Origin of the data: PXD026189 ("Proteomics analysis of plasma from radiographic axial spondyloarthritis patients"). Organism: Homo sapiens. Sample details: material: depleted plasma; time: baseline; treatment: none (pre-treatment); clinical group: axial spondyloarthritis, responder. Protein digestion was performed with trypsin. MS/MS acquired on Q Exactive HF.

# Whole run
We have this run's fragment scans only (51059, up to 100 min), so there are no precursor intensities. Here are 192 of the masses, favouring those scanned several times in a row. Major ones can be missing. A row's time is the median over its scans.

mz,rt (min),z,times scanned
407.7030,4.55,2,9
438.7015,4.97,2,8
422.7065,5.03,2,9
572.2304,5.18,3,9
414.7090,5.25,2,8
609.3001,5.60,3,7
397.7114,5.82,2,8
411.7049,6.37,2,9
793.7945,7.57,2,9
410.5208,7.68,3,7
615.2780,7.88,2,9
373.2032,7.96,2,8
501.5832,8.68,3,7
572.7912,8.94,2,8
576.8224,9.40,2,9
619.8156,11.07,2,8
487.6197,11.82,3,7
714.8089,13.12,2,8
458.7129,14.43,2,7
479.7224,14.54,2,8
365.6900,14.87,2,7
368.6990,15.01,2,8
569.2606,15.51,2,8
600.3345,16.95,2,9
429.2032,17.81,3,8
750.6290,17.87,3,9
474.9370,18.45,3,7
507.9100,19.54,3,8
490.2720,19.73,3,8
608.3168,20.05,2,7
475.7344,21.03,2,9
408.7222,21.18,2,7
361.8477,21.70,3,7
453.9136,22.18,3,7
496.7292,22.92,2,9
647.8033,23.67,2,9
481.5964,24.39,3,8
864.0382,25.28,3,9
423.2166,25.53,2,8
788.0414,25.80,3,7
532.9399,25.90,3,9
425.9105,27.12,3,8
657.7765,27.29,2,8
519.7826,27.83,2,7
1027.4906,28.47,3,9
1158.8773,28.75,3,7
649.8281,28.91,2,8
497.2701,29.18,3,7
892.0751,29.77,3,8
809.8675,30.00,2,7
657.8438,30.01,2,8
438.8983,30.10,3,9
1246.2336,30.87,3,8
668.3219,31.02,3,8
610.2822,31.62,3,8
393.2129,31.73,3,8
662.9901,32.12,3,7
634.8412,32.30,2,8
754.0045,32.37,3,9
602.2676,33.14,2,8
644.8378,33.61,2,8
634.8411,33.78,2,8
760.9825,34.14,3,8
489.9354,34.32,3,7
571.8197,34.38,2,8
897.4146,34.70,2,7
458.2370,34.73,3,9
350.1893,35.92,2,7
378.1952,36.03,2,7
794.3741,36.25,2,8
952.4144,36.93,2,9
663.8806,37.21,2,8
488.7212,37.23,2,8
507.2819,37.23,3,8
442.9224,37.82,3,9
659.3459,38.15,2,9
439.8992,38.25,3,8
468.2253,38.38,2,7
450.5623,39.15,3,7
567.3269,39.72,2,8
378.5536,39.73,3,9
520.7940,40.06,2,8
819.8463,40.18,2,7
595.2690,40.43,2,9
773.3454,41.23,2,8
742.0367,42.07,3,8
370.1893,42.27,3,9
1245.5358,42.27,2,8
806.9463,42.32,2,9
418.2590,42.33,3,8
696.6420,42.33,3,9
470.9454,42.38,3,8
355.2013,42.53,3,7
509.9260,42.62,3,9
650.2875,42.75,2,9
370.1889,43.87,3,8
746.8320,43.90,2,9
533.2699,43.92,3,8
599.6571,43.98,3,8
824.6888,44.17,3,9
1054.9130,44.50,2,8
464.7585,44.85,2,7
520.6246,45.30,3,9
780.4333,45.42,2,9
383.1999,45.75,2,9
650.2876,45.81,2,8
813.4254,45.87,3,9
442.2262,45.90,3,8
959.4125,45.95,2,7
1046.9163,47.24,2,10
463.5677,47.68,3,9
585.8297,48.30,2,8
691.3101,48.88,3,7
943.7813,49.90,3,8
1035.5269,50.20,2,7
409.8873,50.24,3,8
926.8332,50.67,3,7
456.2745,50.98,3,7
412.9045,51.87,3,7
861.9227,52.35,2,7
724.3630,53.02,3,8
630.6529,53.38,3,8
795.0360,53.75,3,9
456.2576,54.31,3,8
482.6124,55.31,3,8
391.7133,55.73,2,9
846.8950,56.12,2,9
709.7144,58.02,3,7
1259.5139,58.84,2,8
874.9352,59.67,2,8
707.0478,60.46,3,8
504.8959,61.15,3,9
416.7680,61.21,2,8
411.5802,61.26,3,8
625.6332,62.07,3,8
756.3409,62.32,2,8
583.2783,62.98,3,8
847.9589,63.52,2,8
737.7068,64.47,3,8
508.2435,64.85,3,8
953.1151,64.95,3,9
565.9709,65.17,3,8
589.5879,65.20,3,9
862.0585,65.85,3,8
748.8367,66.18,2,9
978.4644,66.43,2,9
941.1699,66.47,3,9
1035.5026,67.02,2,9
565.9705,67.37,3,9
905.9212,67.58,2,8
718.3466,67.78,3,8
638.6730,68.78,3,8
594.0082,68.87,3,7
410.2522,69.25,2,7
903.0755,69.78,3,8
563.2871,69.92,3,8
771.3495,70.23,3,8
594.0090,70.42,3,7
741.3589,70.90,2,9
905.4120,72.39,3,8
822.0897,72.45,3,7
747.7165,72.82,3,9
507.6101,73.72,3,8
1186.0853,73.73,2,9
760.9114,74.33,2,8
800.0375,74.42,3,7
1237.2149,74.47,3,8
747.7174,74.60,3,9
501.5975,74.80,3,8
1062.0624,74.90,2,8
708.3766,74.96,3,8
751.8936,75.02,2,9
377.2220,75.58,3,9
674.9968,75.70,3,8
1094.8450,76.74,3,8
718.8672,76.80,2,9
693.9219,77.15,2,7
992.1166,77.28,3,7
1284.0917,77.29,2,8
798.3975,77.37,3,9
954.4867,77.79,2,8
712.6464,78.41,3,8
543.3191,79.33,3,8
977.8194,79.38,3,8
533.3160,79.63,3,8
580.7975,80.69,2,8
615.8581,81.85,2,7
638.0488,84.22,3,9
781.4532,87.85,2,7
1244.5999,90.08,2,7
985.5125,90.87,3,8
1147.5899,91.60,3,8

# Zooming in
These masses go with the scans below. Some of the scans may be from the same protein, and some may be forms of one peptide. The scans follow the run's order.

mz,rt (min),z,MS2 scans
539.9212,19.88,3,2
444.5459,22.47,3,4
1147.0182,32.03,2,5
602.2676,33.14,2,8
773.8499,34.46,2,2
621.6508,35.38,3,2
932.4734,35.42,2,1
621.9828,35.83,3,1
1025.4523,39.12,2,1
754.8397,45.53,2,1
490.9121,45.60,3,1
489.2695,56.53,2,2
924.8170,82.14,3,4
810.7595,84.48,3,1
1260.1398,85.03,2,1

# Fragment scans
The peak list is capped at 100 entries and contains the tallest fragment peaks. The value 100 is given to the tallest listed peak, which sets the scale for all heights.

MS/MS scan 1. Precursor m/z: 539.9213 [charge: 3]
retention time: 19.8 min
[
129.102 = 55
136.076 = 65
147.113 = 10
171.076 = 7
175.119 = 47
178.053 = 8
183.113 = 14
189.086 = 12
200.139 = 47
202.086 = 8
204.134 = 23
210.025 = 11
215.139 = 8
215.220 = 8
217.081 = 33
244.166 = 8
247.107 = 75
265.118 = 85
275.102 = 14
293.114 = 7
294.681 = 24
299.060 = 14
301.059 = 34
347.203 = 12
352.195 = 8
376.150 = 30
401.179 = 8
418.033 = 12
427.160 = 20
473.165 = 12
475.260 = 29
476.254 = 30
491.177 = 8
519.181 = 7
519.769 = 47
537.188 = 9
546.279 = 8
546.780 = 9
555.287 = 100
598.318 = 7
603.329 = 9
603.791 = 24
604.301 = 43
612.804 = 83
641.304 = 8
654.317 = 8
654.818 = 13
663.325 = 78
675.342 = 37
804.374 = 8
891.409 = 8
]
Labelled peaks: 555.29: y(9)++ | 265.12: a(2) | 612.80: y(10)++ | 663.33: y(11)++ | 136.08: immonium Y | 519.77: y(8)++ | 175.12: y(1) | 217.08: int. TD | 476.25: y(7)++ | 376.15: b(3)-H2O | 603.79: y(10)-H2O++ | 294.68: y(4)++ | 275.10: b(2)-H2O | 654.82: y(11)-NH3++ | 189.09: int. TD-CO | 546.78: y(9)-NH3++ | 491.18: b(4)-H2O | 352.20: y(5)++ | 654.32: y(11)-H2O++ | 546.28: y(9)-H2O++ | 293.11: b(2)
Leading candidate: EYTDASFTN(+0.98)RKER
Est. probability: 98%
Protein: Ceruloplasmin (CP, P00450)

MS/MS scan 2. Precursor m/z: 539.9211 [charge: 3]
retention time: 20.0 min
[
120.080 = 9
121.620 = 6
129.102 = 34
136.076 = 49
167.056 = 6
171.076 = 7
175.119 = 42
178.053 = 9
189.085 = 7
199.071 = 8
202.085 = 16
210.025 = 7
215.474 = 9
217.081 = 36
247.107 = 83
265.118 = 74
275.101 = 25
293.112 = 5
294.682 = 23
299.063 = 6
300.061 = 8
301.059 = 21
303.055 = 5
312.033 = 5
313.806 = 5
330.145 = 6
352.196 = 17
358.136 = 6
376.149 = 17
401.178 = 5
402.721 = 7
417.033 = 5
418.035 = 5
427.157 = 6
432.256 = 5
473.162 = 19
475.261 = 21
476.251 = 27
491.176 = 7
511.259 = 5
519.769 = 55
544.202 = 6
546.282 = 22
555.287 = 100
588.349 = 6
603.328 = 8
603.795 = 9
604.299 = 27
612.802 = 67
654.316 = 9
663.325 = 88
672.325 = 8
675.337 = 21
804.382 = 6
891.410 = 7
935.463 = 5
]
Same precursor as scan 1 and at about the same time. Recurring here: that scan's y(1), y(4)++, y(5)++, y(7)++, y(8)++, y(9)++, y(10)++ and y(11)++.
Labelled peaks: 555.29: y(9)++ | 663.33: y(11)++ | 265.12: a(2) | 612.80: y(10)++ | 519.77: y(8)++ | 136.08: immonium Y | 175.12: y(1) | 217.08: int. TD | 476.25: y(7)++ | 275.10: b(2)-H2O | 294.68: y(4)++ | 546.28: y(9)-H2O++ | 352.20: y(5)++ | 376.15: b(3)-H2O | 654.32: y(11)-H2O++ | 603.80: y(10)-H2O++ | 120.08: immonium F | 199.07: int. TD-H2O | 402.72: y(6)++ | 491.18: b(4)-H2O | 189.09: int. TD-CO | 511.26: y(8)-NH3++ | 432.26: y(3) | 293.11: b(2)
Leading candidate: EYTDASFTN(+0.98)RKER
Est. probability: 99%
Protein: Ceruloplasmin (CP, P00450)

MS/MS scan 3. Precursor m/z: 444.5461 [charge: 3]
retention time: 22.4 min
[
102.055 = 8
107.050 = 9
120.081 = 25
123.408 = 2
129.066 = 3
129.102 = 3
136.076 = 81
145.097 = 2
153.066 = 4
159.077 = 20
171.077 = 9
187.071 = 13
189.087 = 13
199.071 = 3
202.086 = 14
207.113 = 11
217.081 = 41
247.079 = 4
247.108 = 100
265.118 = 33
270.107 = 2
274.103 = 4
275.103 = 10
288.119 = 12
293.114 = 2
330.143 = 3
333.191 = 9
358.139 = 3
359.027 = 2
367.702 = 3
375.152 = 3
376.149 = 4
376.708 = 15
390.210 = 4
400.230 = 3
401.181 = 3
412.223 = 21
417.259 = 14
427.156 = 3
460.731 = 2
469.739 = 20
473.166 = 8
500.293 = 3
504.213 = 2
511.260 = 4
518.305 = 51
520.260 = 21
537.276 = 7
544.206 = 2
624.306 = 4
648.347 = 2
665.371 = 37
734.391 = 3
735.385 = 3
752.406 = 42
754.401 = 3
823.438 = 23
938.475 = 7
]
Compared with scan 2, this peptide measures about 286.12 Da lighter. Recurring here: that scan's b(2). Shifted by that mass, divided by the ion's charge: scan 2's y(7)++ to 333.19 (y(5)++ here), y(8)++ to 376.71 (y(6)++ here), y(9)++ to 412.22 (y(7)++ here), y(10)++ to 469.74 (y(8)++ here), y(11)++ to 520.26 (y(9)++ here).
Labelled peaks: 136.08: immonium Y | 518.31: y(4) | 752.41: y(6) | 217.08: int. TD | 665.37: y(5) | 265.12: a(2) | 120.08: immonium F | 823.44: y(7) | 520.26: y(9)++ | 412.22: y(7)++ | 159.08: int. AS | 469.74: y(8)++ | 376.71: y(6)++ | 417.26: y(3) | 189.09: int. TD-CO | 187.07: int. DA | 288.12: int. TDA | 275.10: b(2)-H2O | 333.19: y(5)++ | 102.06: a(1) | 938.48: y(8) | 376.15: b(3)-H2O | 511.26: y(9)-H2O++ | 274.10: int. DAS | 735.39: y(6)-NH3 | 734.39: y(6)-H2O | 199.07: int. TD-H2O | 367.70: y(6)-H2O++ | 375.15: int. TDAS | 400.23: y(3)-NH3 | 500.29: y(4)-H2O | 129.10: y(1)-H2O | 460.73: y(8)-H2O++ | 293.11: b(2) | 270.11: int. TDA-H2O | 648.35: y(5)-NH3
Leading candidate: EYTDASFTNRK
Est. probability: 99%
Protein: Ceruloplasmin (CP, P00450)

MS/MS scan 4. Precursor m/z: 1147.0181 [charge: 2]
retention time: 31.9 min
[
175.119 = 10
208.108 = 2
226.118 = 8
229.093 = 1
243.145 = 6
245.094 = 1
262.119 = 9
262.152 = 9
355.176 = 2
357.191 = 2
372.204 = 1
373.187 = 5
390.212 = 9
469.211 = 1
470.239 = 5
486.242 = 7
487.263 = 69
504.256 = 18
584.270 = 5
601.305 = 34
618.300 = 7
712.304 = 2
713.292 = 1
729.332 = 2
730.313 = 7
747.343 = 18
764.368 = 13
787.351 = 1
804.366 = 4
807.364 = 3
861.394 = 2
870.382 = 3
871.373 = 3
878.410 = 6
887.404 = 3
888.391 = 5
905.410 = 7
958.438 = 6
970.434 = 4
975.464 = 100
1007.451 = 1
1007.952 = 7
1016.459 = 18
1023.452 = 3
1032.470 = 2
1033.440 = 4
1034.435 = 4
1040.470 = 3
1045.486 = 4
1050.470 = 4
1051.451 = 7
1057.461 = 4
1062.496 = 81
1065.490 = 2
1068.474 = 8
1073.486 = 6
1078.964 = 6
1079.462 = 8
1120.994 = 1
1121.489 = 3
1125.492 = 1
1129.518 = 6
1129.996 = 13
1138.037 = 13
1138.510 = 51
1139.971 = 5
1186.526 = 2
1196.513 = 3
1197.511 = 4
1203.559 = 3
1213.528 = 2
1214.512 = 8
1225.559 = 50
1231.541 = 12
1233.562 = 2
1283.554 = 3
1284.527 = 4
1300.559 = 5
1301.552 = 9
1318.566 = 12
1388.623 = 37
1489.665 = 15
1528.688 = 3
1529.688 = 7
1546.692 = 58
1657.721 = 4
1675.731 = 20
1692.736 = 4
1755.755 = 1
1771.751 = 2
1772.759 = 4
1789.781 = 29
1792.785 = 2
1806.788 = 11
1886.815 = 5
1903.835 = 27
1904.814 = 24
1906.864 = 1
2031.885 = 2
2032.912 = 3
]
Labelled peaks: 975.46: y(8) | 1062.50: y(9) | 487.26: y(4) | 1546.69: y(13) | 1138.51: prec-NH3++ | 1225.56: y(10) | 1388.62: y(11) | 601.31: y(5) | 1789.78: y(15) | 1903.84: b(16) | 1675.73: y(14) | 504.26: b(4) | 747.34: b(6) | 1489.67: y(12) | 764.37: y(6) | 1318.57: b(11) | 1231.54: b(10) | 1806.79: b(15) | 175.12: y(1) | 390.21: b(3) | 1301.55: b(11)-NH3 | 262.15: y(2) | 262.12: b(2) | 1068.47: b(9) | 1214.51: b(10)-NH3 | 226.12: int. PQ | 730.31: b(6)-NH3 | 618.30: b(5) | 905.41: b(8) | 1051.45: b(9)-NH3 | 486.24: b(4)-H2O | 878.41: y(7) | 1073.49: y(18)++ | 243.15: int. NK | 958.44: y(8)-NH3 | 470.24: y(4)-NH3 | 888.39: b(8)-NH3 | 1300.56: b(11)-H2O | 373.19: b(3)-NH3 | 1886.82: b(16)-NH3 | 1657.72: y(14)-H2O | 1692.74: b(14) | 804.37: b(7) | 1772.76: y(15)-NH3 | 1050.47: b(9)-H2O | 887.40: b(8)-H2O | 1528.69: y(13)-H2O | 861.39: y(7)-NH3 | 357.19: int. NKN | 1213.53: b(10)-H2O | 1771.75: y(15)-H2O | 2031.89: b(17) | 729.33: b(6)-H2O | 245.09: b(2)-NH3 | 1007.45: b(17)-H2O++ | 372.20: b(3)-H2O | 229.09: int. NN
Leading candidate: FNKNNEGTYYSPNYNPQSR
Est. probability: 99%
Protein: Ceruloplasmin (CP, P00450)

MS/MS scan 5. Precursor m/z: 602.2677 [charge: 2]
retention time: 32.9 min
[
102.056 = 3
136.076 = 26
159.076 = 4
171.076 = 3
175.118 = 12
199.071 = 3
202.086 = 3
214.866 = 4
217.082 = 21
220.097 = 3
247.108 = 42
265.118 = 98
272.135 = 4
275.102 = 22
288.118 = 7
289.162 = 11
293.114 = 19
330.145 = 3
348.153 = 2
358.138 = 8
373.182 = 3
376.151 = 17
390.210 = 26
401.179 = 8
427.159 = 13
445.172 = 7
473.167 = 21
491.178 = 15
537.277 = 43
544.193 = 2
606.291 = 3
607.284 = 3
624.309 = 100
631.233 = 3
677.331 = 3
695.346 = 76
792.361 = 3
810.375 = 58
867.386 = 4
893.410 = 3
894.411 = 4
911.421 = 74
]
Against scan 3, this peptide measures about 128.10 Da lighter. Shared peaks include scan 3's b(2). Moved by the same mass: that scan's y(3) to 289.16 (y(2) here), y(4) to 390.21 (y(3) here), y(5) to 537.28 (y(4) here), y(6) to 624.31 (y(5) here), y(7) to 695.35 (y(6) here).
Labelled peaks: 624.31: y(5) | 265.12: a(2) | 695.35: y(6) | 911.42: y(8) | 810.38: y(7) | 537.28: y(4) | 390.21: y(3) | 136.08: immonium Y | 275.10: b(2)-H2O | 217.08: int. TD | 293.11: b(2) | 376.15: b(3)-H2O | 491.18: b(4)-H2O | 175.12: y(1) | 289.16: y(2) | 288.12: int. TDA | 272.14: y(2)-NH3 | 159.08: int. AS | 199.07: int. TD-H2O | 102.06: a(1) | 792.36: y(7)-H2O | 893.41: y(8)-H2O | 373.18: y(3)-NH3 | 607.28: y(5)-NH3 | 677.33: y(6)-H2O
Leading candidate: EYTDASFTNR
Est. probability: 99%
Protein: Ceruloplasmin (CP, P00450)

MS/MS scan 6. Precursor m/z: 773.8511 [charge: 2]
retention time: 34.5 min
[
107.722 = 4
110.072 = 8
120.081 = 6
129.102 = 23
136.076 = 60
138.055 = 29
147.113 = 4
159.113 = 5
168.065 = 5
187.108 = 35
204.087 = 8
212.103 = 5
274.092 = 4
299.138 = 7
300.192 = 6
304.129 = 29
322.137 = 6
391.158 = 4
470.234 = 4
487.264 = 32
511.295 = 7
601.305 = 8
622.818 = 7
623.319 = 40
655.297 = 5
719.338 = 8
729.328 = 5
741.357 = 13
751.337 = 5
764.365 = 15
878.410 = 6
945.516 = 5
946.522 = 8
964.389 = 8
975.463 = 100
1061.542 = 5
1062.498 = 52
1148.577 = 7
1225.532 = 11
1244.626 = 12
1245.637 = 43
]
Relative to scan 4, the neutral mass is about 746.33 Da lighter. Shared peaks include scan 4's y(4), y(5), y(6), y(7), y(8) and y(9). Shifted by that mass: scan 4's b(9) to 322.14 (b(3) here).
Labelled peaks: 975.46: y(8) | 136.08: immonium Y | 1062.50: y(9) | 487.26: y(4) | 304.13: b(3)-H2O | 764.37: y(6) | 601.31: y(5) | 878.41: y(7) | 322.14: b(3) | 212.10: int. PN | 470.23: y(4)-NH3
Leading candidate: GTYYSPNYNPQSR
Est. probability: 99%
Protein: Ceruloplasmin (CP, P00450)

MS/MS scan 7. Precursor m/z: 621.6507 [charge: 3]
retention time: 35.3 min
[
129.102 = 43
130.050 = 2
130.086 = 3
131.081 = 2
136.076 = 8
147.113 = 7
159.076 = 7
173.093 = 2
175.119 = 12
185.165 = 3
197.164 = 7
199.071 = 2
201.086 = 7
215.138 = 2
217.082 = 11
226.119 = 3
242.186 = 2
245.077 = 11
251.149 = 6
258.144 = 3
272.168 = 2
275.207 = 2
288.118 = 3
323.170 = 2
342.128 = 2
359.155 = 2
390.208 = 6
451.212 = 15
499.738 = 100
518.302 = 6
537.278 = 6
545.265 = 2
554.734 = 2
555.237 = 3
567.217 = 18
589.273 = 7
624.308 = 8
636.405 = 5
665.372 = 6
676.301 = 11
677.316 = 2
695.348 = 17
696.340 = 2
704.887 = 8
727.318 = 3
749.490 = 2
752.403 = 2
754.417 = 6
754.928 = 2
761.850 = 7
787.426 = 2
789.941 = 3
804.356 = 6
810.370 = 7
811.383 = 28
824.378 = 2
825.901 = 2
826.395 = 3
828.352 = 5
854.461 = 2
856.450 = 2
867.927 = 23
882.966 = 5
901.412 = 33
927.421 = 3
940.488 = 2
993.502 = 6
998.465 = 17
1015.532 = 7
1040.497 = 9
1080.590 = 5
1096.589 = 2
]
Compared with scan 5, the neutral mass is about 659.41 Da heavier. The peaks in common include scan 5's y(1), y(3), y(4), y(5), y(6) and y(7).
Labelled peaks: 811.38: y(13)++ | 867.93: y(14)++ | 695.35: y(6) | 175.12: y(1) | 624.31: y(5) | 136.08: immonium Y | 761.85: y(12)++ | 810.37: y(7) | 537.28: y(4) | 390.21: y(3) | 288.12: int. TDA | 242.19: b(2)
Leading candidate: KLVYREYTDASFTNR
Est. probability: 99%
Protein: Ceruloplasmin (CP, P00450)

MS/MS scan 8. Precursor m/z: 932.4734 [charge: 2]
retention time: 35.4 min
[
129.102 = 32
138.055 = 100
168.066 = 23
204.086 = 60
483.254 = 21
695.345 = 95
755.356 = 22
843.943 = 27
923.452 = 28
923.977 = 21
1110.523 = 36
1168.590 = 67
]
Labelled peaks: 695.35: y(6) | 1168.59: b(9) | 923.45: prec-NH3++
Leading candidate: KLVYREYTDASFTNR via the M+1 peak
Est. probability: 60%
Protein: Ceruloplasmin (CP, P00450), if the peptide is right

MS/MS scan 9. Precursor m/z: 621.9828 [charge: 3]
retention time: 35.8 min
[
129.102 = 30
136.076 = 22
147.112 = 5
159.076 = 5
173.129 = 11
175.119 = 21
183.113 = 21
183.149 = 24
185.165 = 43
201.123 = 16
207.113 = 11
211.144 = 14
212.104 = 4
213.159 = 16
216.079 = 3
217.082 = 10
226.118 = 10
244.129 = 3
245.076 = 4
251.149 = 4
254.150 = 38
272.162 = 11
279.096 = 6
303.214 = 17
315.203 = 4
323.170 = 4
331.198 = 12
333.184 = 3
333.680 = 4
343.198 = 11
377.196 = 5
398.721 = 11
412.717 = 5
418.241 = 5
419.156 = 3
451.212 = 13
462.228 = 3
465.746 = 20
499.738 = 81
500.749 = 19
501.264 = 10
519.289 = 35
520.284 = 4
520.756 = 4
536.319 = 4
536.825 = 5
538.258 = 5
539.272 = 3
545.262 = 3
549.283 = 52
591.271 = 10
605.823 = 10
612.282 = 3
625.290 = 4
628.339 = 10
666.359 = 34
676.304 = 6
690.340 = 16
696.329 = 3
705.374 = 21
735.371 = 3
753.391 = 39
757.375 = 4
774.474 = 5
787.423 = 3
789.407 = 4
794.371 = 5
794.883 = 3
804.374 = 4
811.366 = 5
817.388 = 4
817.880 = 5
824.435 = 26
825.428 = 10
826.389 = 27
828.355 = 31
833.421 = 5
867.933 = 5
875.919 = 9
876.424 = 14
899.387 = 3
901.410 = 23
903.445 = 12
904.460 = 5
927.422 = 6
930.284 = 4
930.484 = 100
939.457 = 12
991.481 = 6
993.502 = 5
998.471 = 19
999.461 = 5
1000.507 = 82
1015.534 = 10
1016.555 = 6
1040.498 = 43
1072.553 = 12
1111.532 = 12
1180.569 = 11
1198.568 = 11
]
Labelled peaks: 1040.50: b(8) | 185.17: a(2) | 753.39: y(6) | 519.29: y(4) | 666.36: y(5) | 129.10: y(1)-H2O | 826.39: y(13)++ | 824.44: b(6) | 136.08: immonium Y | 303.21: y(2) | 213.16: b(2) | 876.42: y(14)++ isotope | 1111.53: b(9) | 939.46: y(8) | 1198.57: b(10) | 1180.57: b(10)-H2O | 591.27: b(10)-NH3++ | 875.92: y(14)++ | 377.20: y(6)++ | 147.11: y(1) | 412.72: b(6)++ | 418.24: y(3) | 817.88: y(13)-NH3++ | 520.76: b(8)++ | 333.68: y(5)++ | 817.39: y(13)-H2O++ | 735.37: y(6)-H2O
Leading candidate: LVYREYTDASFTN(+0.98)RK
Est. probability: 99%
Protein: Ceruloplasmin (CP, P00450)

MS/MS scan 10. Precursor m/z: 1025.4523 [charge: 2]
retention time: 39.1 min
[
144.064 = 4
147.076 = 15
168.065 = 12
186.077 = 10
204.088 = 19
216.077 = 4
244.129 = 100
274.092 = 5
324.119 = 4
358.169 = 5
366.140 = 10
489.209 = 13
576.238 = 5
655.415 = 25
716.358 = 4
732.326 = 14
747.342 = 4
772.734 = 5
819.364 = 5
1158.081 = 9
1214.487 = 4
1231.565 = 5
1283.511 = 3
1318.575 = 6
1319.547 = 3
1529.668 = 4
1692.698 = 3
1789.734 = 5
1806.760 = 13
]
Against scan 4, this peptide measures about 243.13 Da lighter. Shared peaks include that scan's b(6), b(11) and b(15). Shifted by that mass: that scan's y(4) to 244.13 (y(2) here), y(5) to 358.17 (y(3) here), y(8) to 732.33 (y(6) here), y(9) to 819.36 (y(7) here).
Labelled peaks: 244.13: y(2) | 147.08: y(1) | 732.33: y(6) | 1806.76: b(15) | 489.21: int. PNYN | 1318.58: b(11) | 1789.73: b(15)-NH3 | 358.17: y(3) | 819.36: y(7) | 1529.67: b(13) | 747.34: b(6) | 1692.70: b(14)
Leading candidate: FNKNNEGTYYSPNYNPQ
Est. probability: 90%
Protein: Ceruloplasmin (CP, P00450)

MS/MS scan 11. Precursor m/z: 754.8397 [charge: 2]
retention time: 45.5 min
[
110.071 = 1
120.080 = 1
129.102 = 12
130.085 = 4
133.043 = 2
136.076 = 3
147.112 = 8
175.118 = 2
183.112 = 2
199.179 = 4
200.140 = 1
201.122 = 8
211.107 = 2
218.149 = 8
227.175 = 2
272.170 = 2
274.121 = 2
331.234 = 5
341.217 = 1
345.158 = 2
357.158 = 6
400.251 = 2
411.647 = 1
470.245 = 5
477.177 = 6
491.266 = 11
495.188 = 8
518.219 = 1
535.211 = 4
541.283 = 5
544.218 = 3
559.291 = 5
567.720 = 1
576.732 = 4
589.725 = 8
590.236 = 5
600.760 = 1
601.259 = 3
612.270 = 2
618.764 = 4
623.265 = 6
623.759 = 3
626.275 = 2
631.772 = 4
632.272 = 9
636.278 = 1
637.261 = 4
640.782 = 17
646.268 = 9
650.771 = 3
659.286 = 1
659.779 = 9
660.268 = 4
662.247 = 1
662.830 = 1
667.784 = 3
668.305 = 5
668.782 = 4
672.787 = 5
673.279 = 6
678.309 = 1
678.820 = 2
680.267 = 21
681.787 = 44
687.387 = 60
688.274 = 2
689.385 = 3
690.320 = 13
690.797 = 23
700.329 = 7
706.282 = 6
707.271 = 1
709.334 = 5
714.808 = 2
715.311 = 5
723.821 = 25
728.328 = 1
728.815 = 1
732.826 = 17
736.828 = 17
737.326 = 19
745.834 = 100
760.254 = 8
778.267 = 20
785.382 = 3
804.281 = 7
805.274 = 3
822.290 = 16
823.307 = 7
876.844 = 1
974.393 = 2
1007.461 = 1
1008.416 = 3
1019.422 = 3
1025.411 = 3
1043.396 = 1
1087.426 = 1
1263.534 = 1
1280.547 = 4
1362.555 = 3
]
Labelled peaks: 745.83: prec-H2O++ | 687.39: y(6) | 640.78: y(12)++ | 822.29: b(8) | 690.32: y(13)++ | 129.10: y(1)-H2O | 491.27: y(4) | 632.27: y(12)-NH3++ | 147.11: y(1) | 218.15: y(2) | 201.12: a(2) | 804.28: b(8)-H2O | 357.16: int. PVC(+57.02) | 541.28: int. PVC(+57.02)LA | 470.25: int. PVC(+57.02)L | 331.23: y(3) | 631.77: y(12)-H2O++ | 130.09: y(1)-NH3 | 1280.55: y(12) | 805.27: b(8)-NH3 | 1362.56: b(13) | 1008.42: y(9)-NH3 | 345.16: int. C(+57.02)LA | 211.11: b(2)-H2O | 133.04: immonium C(cam) | 612.27: y(11)++ | 1263.53: y(12)-NH3 | 200.14: y(2)-H2O
Leading candidate: EVGPTNADPVC(+57.02)LAK with a calcium ion in place of two protons (+37.947 Da) (unlocalised)
Est. probability: 90%
Protein: Ceruloplasmin (CP, P00450)

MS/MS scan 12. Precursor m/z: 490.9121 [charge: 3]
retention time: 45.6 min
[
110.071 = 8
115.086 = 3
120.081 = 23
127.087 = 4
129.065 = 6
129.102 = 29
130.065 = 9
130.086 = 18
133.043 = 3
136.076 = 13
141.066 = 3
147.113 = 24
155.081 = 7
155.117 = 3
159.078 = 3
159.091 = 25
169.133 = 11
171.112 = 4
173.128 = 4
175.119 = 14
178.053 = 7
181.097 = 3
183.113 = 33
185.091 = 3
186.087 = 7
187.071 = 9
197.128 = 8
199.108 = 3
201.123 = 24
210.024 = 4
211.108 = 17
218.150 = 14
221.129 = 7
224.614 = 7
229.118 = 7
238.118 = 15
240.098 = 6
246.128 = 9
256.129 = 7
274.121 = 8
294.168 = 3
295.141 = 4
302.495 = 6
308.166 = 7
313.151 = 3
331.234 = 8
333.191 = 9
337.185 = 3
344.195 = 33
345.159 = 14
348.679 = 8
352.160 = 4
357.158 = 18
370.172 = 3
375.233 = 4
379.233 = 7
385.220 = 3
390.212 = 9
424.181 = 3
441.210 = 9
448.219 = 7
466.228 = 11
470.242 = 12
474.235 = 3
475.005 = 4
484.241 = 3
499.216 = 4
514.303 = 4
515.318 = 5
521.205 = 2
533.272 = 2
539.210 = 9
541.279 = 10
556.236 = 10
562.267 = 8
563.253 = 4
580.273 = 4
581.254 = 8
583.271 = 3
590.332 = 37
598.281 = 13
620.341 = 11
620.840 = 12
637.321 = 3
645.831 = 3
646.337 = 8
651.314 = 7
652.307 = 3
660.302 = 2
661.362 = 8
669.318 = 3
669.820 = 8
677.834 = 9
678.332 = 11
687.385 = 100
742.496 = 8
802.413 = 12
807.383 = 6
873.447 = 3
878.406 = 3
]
Relative to scan 11, the neutral mass is about 37.95 Da lighter. Shared peaks include scan 11's y(1), y(2), y(3) and y(6).
Labelled peaks: 687.39: y(6) | 590.33: y(5) | 344.20: y(6)++ | 129.10: y(1)-H2O | 201.12: a(2) | 147.11: y(1) | 357.16: int. PVC(+57.02) | 130.09: y(1)-NH3 | 211.11: b(2)-H2O | 238.12: int. GPT-H2O | 345.16: int. C(+57.02)LA | 218.15: y(2) | 598.28: b(6) | 470.24: int. PVC(+57.02)L | 802.41: y(7) | 466.23: b(5)-H2O | 541.28: int. PVC(+57.02)LA | 581.25: b(6)-NH3 | 331.23: y(3) | 651.31: b(7)-H2O | 229.12: b(2) | 256.13: int. GPT | 580.27: b(6)-H2O | 295.14: int. PTN-H2O | 499.22: int. PTNAD | 669.32: b(7) | 313.15: int. PTN | 873.45: y(8) | 370.17: int. GPTN | 484.24: b(5) | 133.04: immonium C(cam) | 474.24: y(4)-NH3
Leading candidate: EVGPTNADPVC(+57.02)LAK
Est. probability: 99%
Protein: Ceruloplasmin (CP, P00450)
Apparently also in the isolation window: IDRFM(+15.99)QAVTGWK [z=3] - 333.19: y(2) | 385.22: b(3) | 390.21: y(3) | 661.36: y(6) | 807.38: b(6)

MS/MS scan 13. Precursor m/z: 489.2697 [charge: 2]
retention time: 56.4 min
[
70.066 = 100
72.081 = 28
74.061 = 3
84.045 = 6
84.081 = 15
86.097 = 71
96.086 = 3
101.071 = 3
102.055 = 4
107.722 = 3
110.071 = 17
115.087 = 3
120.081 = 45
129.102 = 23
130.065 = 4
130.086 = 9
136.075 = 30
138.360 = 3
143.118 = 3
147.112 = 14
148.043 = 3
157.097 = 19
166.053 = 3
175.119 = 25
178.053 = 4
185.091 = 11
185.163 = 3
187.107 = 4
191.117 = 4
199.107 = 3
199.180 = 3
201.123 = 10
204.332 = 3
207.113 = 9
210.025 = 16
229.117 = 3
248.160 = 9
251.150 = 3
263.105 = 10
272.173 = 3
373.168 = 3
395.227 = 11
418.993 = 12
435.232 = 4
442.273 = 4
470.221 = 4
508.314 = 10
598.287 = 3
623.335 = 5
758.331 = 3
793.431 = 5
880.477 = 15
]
Labelled peaks: 70.07: immonium P | 86.10: immonium L/I | 120.08: immonium F | 129.10: y(1)-H2O | 157.10: a(2) | 84.08: immonium K-NH3 | 880.48: y(8) | 147.11: y(1) | 185.09: b(2) | 395.23: y(3) | 201.12: int. ID-CO | 508.31: y(4) | 248.16: y(2) | 130.09: y(1)-NH3 | 623.34: y(5) | 793.43: y(7) | 470.22: b(5) | 373.17: int. SGID | 229.12: int. ID | 74.06: immonium T
Leading candidate: PSGIDIFTK
Est. probability: 99%
Protein: Ceruloplasmin (CP, P00450)

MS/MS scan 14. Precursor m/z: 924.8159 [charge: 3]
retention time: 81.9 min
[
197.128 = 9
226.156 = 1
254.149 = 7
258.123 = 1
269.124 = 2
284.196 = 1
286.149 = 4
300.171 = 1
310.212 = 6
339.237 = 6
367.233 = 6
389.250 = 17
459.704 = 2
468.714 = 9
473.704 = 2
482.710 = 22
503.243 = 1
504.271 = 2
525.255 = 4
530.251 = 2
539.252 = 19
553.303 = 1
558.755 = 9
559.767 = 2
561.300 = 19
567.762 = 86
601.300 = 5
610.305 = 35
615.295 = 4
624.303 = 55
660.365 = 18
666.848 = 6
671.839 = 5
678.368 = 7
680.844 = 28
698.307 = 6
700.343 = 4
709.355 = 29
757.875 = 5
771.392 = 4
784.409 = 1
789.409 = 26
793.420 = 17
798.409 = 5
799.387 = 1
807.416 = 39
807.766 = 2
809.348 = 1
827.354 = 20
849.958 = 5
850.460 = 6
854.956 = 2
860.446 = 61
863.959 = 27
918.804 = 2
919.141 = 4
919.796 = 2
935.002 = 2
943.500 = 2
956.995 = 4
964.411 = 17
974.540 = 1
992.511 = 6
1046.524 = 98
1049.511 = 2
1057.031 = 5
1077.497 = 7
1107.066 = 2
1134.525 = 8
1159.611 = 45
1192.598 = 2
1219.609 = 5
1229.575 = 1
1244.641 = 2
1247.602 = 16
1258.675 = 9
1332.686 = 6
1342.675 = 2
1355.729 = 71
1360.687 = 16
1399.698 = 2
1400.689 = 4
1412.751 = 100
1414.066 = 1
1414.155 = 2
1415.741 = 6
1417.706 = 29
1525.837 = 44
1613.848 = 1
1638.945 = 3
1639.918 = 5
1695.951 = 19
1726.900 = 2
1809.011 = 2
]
Labelled peaks: 1412.75: y(13) | 1046.52: y(9) | 567.76: b(10)++ | 1355.73: y(12) | 860.45: y(8) | 624.30: b(11)++ | 1159.61: y(10) | 1525.84: y(14) | 807.42: b(15)++ | 1417.71: b(13) | 709.36: b(13)++ | 680.84: b(12)++ | 863.96: b(16)++ | 789.41: y(7) | 482.71: b(8)++ | 827.35: b(7) | 561.30: y(5) | 539.25: b(9)++ | 1695.95: y(16) | 660.37: y(6) | 964.41: b(8) | 389.25: y(3) | 1360.69: b(12) | 1247.60: b(11) | 558.76: b(10)-H2O++ | 1258.68: y(11) | 197.13: int. PV | 1134.53: b(10) | 254.15: int. GPV | 678.37: y(12)++ | 1077.50: b(9) | 698.31: b(6) | 1332.69: a(12) | 310.21: int. PVI | 367.23: int. LGPV | 992.51: b(18)++ | 1057.03: b(19)++ | 757.88: b(14)++ | 798.41: b(15)-H2O++ | 671.84: b(12)-H2O++ | 1219.61: a(11) | 615.30: b(11)-H2O++ | 286.15: b(2) | 957.00: b(17)++ | 919.14: prec-NH3+++ | 700.34: b(13)-H2O++ | 771.39: y(7)-H2O | 1400.69: b(13)-NH3 | 473.70: b(8)-H2O++ | 1809.01: y(17) | 1726.90: b(16) | 854.96: b(16)-H2O++ | 1399.70: b(13)-H2O | 1192.60: b(22)++ | 918.80: prec-H2O+++ | 504.27: y(4) | 269.12: b(2)-NH3 | 530.25: b(9)-H2O++ | 1342.68: b(12)-H2O | 1613.85: b(15) | 809.35: b(7)-H2O | 1229.58: b(11)-H2O | 284.20: int. LGI | 258.12: int. WA | 300.17: int. IW
Leading candidate: ERGPEEEHLGILGPVIWAEVGDTIR
Est. probability: 99%
Protein: Ceruloplasmin (CP, P00450)

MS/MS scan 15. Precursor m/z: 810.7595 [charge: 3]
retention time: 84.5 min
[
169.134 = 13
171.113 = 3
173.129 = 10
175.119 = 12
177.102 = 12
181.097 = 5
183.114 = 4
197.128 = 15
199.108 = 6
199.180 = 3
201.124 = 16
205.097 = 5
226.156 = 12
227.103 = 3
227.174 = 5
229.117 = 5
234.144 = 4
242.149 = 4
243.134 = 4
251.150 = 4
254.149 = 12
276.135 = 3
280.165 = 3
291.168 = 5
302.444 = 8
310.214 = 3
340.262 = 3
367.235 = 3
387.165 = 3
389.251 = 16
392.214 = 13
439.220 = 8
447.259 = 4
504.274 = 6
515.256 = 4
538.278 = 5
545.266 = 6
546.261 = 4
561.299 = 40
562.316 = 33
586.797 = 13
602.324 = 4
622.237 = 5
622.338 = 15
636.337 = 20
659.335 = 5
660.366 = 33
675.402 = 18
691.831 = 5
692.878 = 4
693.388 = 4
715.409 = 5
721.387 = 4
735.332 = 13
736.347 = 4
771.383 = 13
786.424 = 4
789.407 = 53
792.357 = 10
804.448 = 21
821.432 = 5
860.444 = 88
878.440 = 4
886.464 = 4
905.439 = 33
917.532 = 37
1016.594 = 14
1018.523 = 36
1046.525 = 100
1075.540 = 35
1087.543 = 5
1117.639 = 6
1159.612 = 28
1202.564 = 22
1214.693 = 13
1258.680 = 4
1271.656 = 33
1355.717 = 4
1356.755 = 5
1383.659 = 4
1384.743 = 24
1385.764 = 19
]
Against scan 14, the neutral mass is about 342.17 Da lighter. Recurring here: that scan's y(5), y(6), y(7), y(8), y(9), y(10), y(11) and y(12). Moved by the same mass: that scan's b(8) to 622.24 (b(5) here), b(9) to 735.33 (b(6) here), b(10) to 792.36 (b(7) here), b(11) to 905.44 (b(8) here), b(12) to 1018.52 (b(9) here).
Labelled peaks: 1046.53: y(9) | 860.44: y(8) | 789.41: y(7) | 561.30: y(5) | 1018.52: b(9) | 1075.54: b(10) | 905.44: b(8) | 1271.66: b(12) | 660.37: y(6) | 1159.61: y(10) | 1384.74: b(13) | 636.34: b(12)++ | 389.25: y(3) | 201.12: int. EV-CO | 197.13: int. PV | 586.80: b(11)++ | 735.33: b(6) | 169.13: int. PV-CO | 175.12: y(1) | 254.15: int. GPV | 792.36: b(7) | 199.11: a(2) | 504.27: y(4) | 227.17: int. IL | 229.12: int. EV | 538.28: b(10)++ | 821.43: b(15)++ | 622.24: b(5) | 1356.76: a(13) | 1258.68: y(11) | 1355.72: y(12) | 515.26: y(9)-NH3++ | 251.15: int. HL | 692.88: b(13)++ | 310.21: int. PVI | 199.18: int. IL-CO | 227.10: b(2) | 387.17: int. WAE | 171.11: int. LG | 367.24: int. LGPV
Leading candidate: PEEEHLGILGPVIWAEVGDTIR
Est. probability: 99%
Protein: Ceruloplasmin (CP, P00450)

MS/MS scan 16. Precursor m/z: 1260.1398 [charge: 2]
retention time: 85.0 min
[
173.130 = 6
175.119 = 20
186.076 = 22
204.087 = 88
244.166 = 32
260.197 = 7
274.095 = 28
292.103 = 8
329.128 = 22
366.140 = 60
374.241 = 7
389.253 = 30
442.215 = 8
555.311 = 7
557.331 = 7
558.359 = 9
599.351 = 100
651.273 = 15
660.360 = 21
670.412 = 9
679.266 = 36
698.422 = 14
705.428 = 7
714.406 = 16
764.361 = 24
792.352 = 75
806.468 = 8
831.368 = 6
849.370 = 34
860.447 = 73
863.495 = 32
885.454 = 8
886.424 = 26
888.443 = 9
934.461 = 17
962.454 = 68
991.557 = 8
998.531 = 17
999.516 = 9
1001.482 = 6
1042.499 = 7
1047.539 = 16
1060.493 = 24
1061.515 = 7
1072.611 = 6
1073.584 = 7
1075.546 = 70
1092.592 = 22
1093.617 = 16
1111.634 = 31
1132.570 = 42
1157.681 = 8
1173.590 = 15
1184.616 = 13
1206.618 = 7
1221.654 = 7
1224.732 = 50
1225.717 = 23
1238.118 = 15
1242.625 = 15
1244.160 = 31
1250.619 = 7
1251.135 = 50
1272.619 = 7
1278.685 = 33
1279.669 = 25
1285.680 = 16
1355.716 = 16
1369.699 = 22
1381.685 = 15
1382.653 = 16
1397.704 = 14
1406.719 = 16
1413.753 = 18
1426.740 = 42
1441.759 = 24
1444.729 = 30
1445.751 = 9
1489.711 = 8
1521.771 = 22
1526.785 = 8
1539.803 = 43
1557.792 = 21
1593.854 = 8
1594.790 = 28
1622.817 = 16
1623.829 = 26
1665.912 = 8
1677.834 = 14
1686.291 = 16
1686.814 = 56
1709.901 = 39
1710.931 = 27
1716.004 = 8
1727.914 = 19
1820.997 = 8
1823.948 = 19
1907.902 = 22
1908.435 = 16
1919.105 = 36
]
Relative to scan 15, the neutral mass is about 89.01 Da heavier. Recurring here: that scan's y(1), y(3), y(6) and y(8). Shifted by that mass: that scan's y(12) to 1444.73 (y(13) here).
Labelled peaks: 792.35: b(7) | 860.45: y(8) | 1075.55: b(10) | 962.45: b(9) | 1251.14: prec-H2O++ | 1539.80: y(14)-H2O | 1132.57: b(11) | 1426.74: y(13)-H2O | 1709.90: y(16)-H2O | 679.27: b(6) | 849.37: b(8) | 1444.73: y(13) | 389.25: y(3) | 1710.93: y(16)-NH3 | 1441.76: b(14) | 1060.49: y(9)-H2O | 1369.70: y(12)-H2O | 660.36: y(6) | 175.12: y(1) | 1727.91: y(16) | 934.46: a(9) | 1047.54: a(10) | 1173.59: y(10)-H2O | 651.27: a(6) | 999.52: b(19)-H2O++ | 831.37: b(8)-H2O
Leading candidate: GPEEEHLGILGPVIW(+31.99)AEVGDTIR
Est. probability: 90%
Protein: Ceruloplasmin (CP, P00450)

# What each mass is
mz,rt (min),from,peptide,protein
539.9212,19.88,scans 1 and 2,EYTDASFTN(+0.98)RKER,CP
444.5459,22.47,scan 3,EYTDASFTNRK,CP
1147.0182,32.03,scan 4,FNKNNEGTYYSPNYNPQSR,CP
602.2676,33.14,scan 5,EYTDASFTNR,CP
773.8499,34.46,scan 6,GTYYSPNYNPQSR,CP
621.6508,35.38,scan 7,KLVYREYTDASFTNR,CP
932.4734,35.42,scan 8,KLVYREYTDASFTNR via the M+1 peak (uncertain),"CP, if the peptide is right"
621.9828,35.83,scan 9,LVYREYTDASFTN(+0.98)RK,CP
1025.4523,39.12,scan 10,FNKNNEGTYYSPNYNPQ,CP
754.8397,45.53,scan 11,EVGPTNADPVC(+57.02)LAK with a calcium ion in place of two protons (+37.947 Da) (unlocalised),CP
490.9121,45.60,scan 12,EVGPTNADPVC(+57.02)LAK,CP
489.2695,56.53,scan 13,PSGIDIFTK,CP
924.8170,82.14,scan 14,ERGPEEEHLGILGPVIWAEVGDTIR,CP
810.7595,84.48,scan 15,PEEEHLGILGPVIWAEVGDTIR,CP
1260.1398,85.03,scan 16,GPEEEHLGILGPVIW(+31.99)AEVGDTIR,CP

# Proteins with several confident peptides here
- Scans 1, 2, 3, 4, 5, 6, 7, 9, 10, 11, 12, 13, 14, 15 and 16: 13 peptides of Ceruloplasmin (CP, P00450). These scans cover residues 387-395, 422-462, 482-500 and 524-537 of its 1065 residues. Scan 8 may belong here too.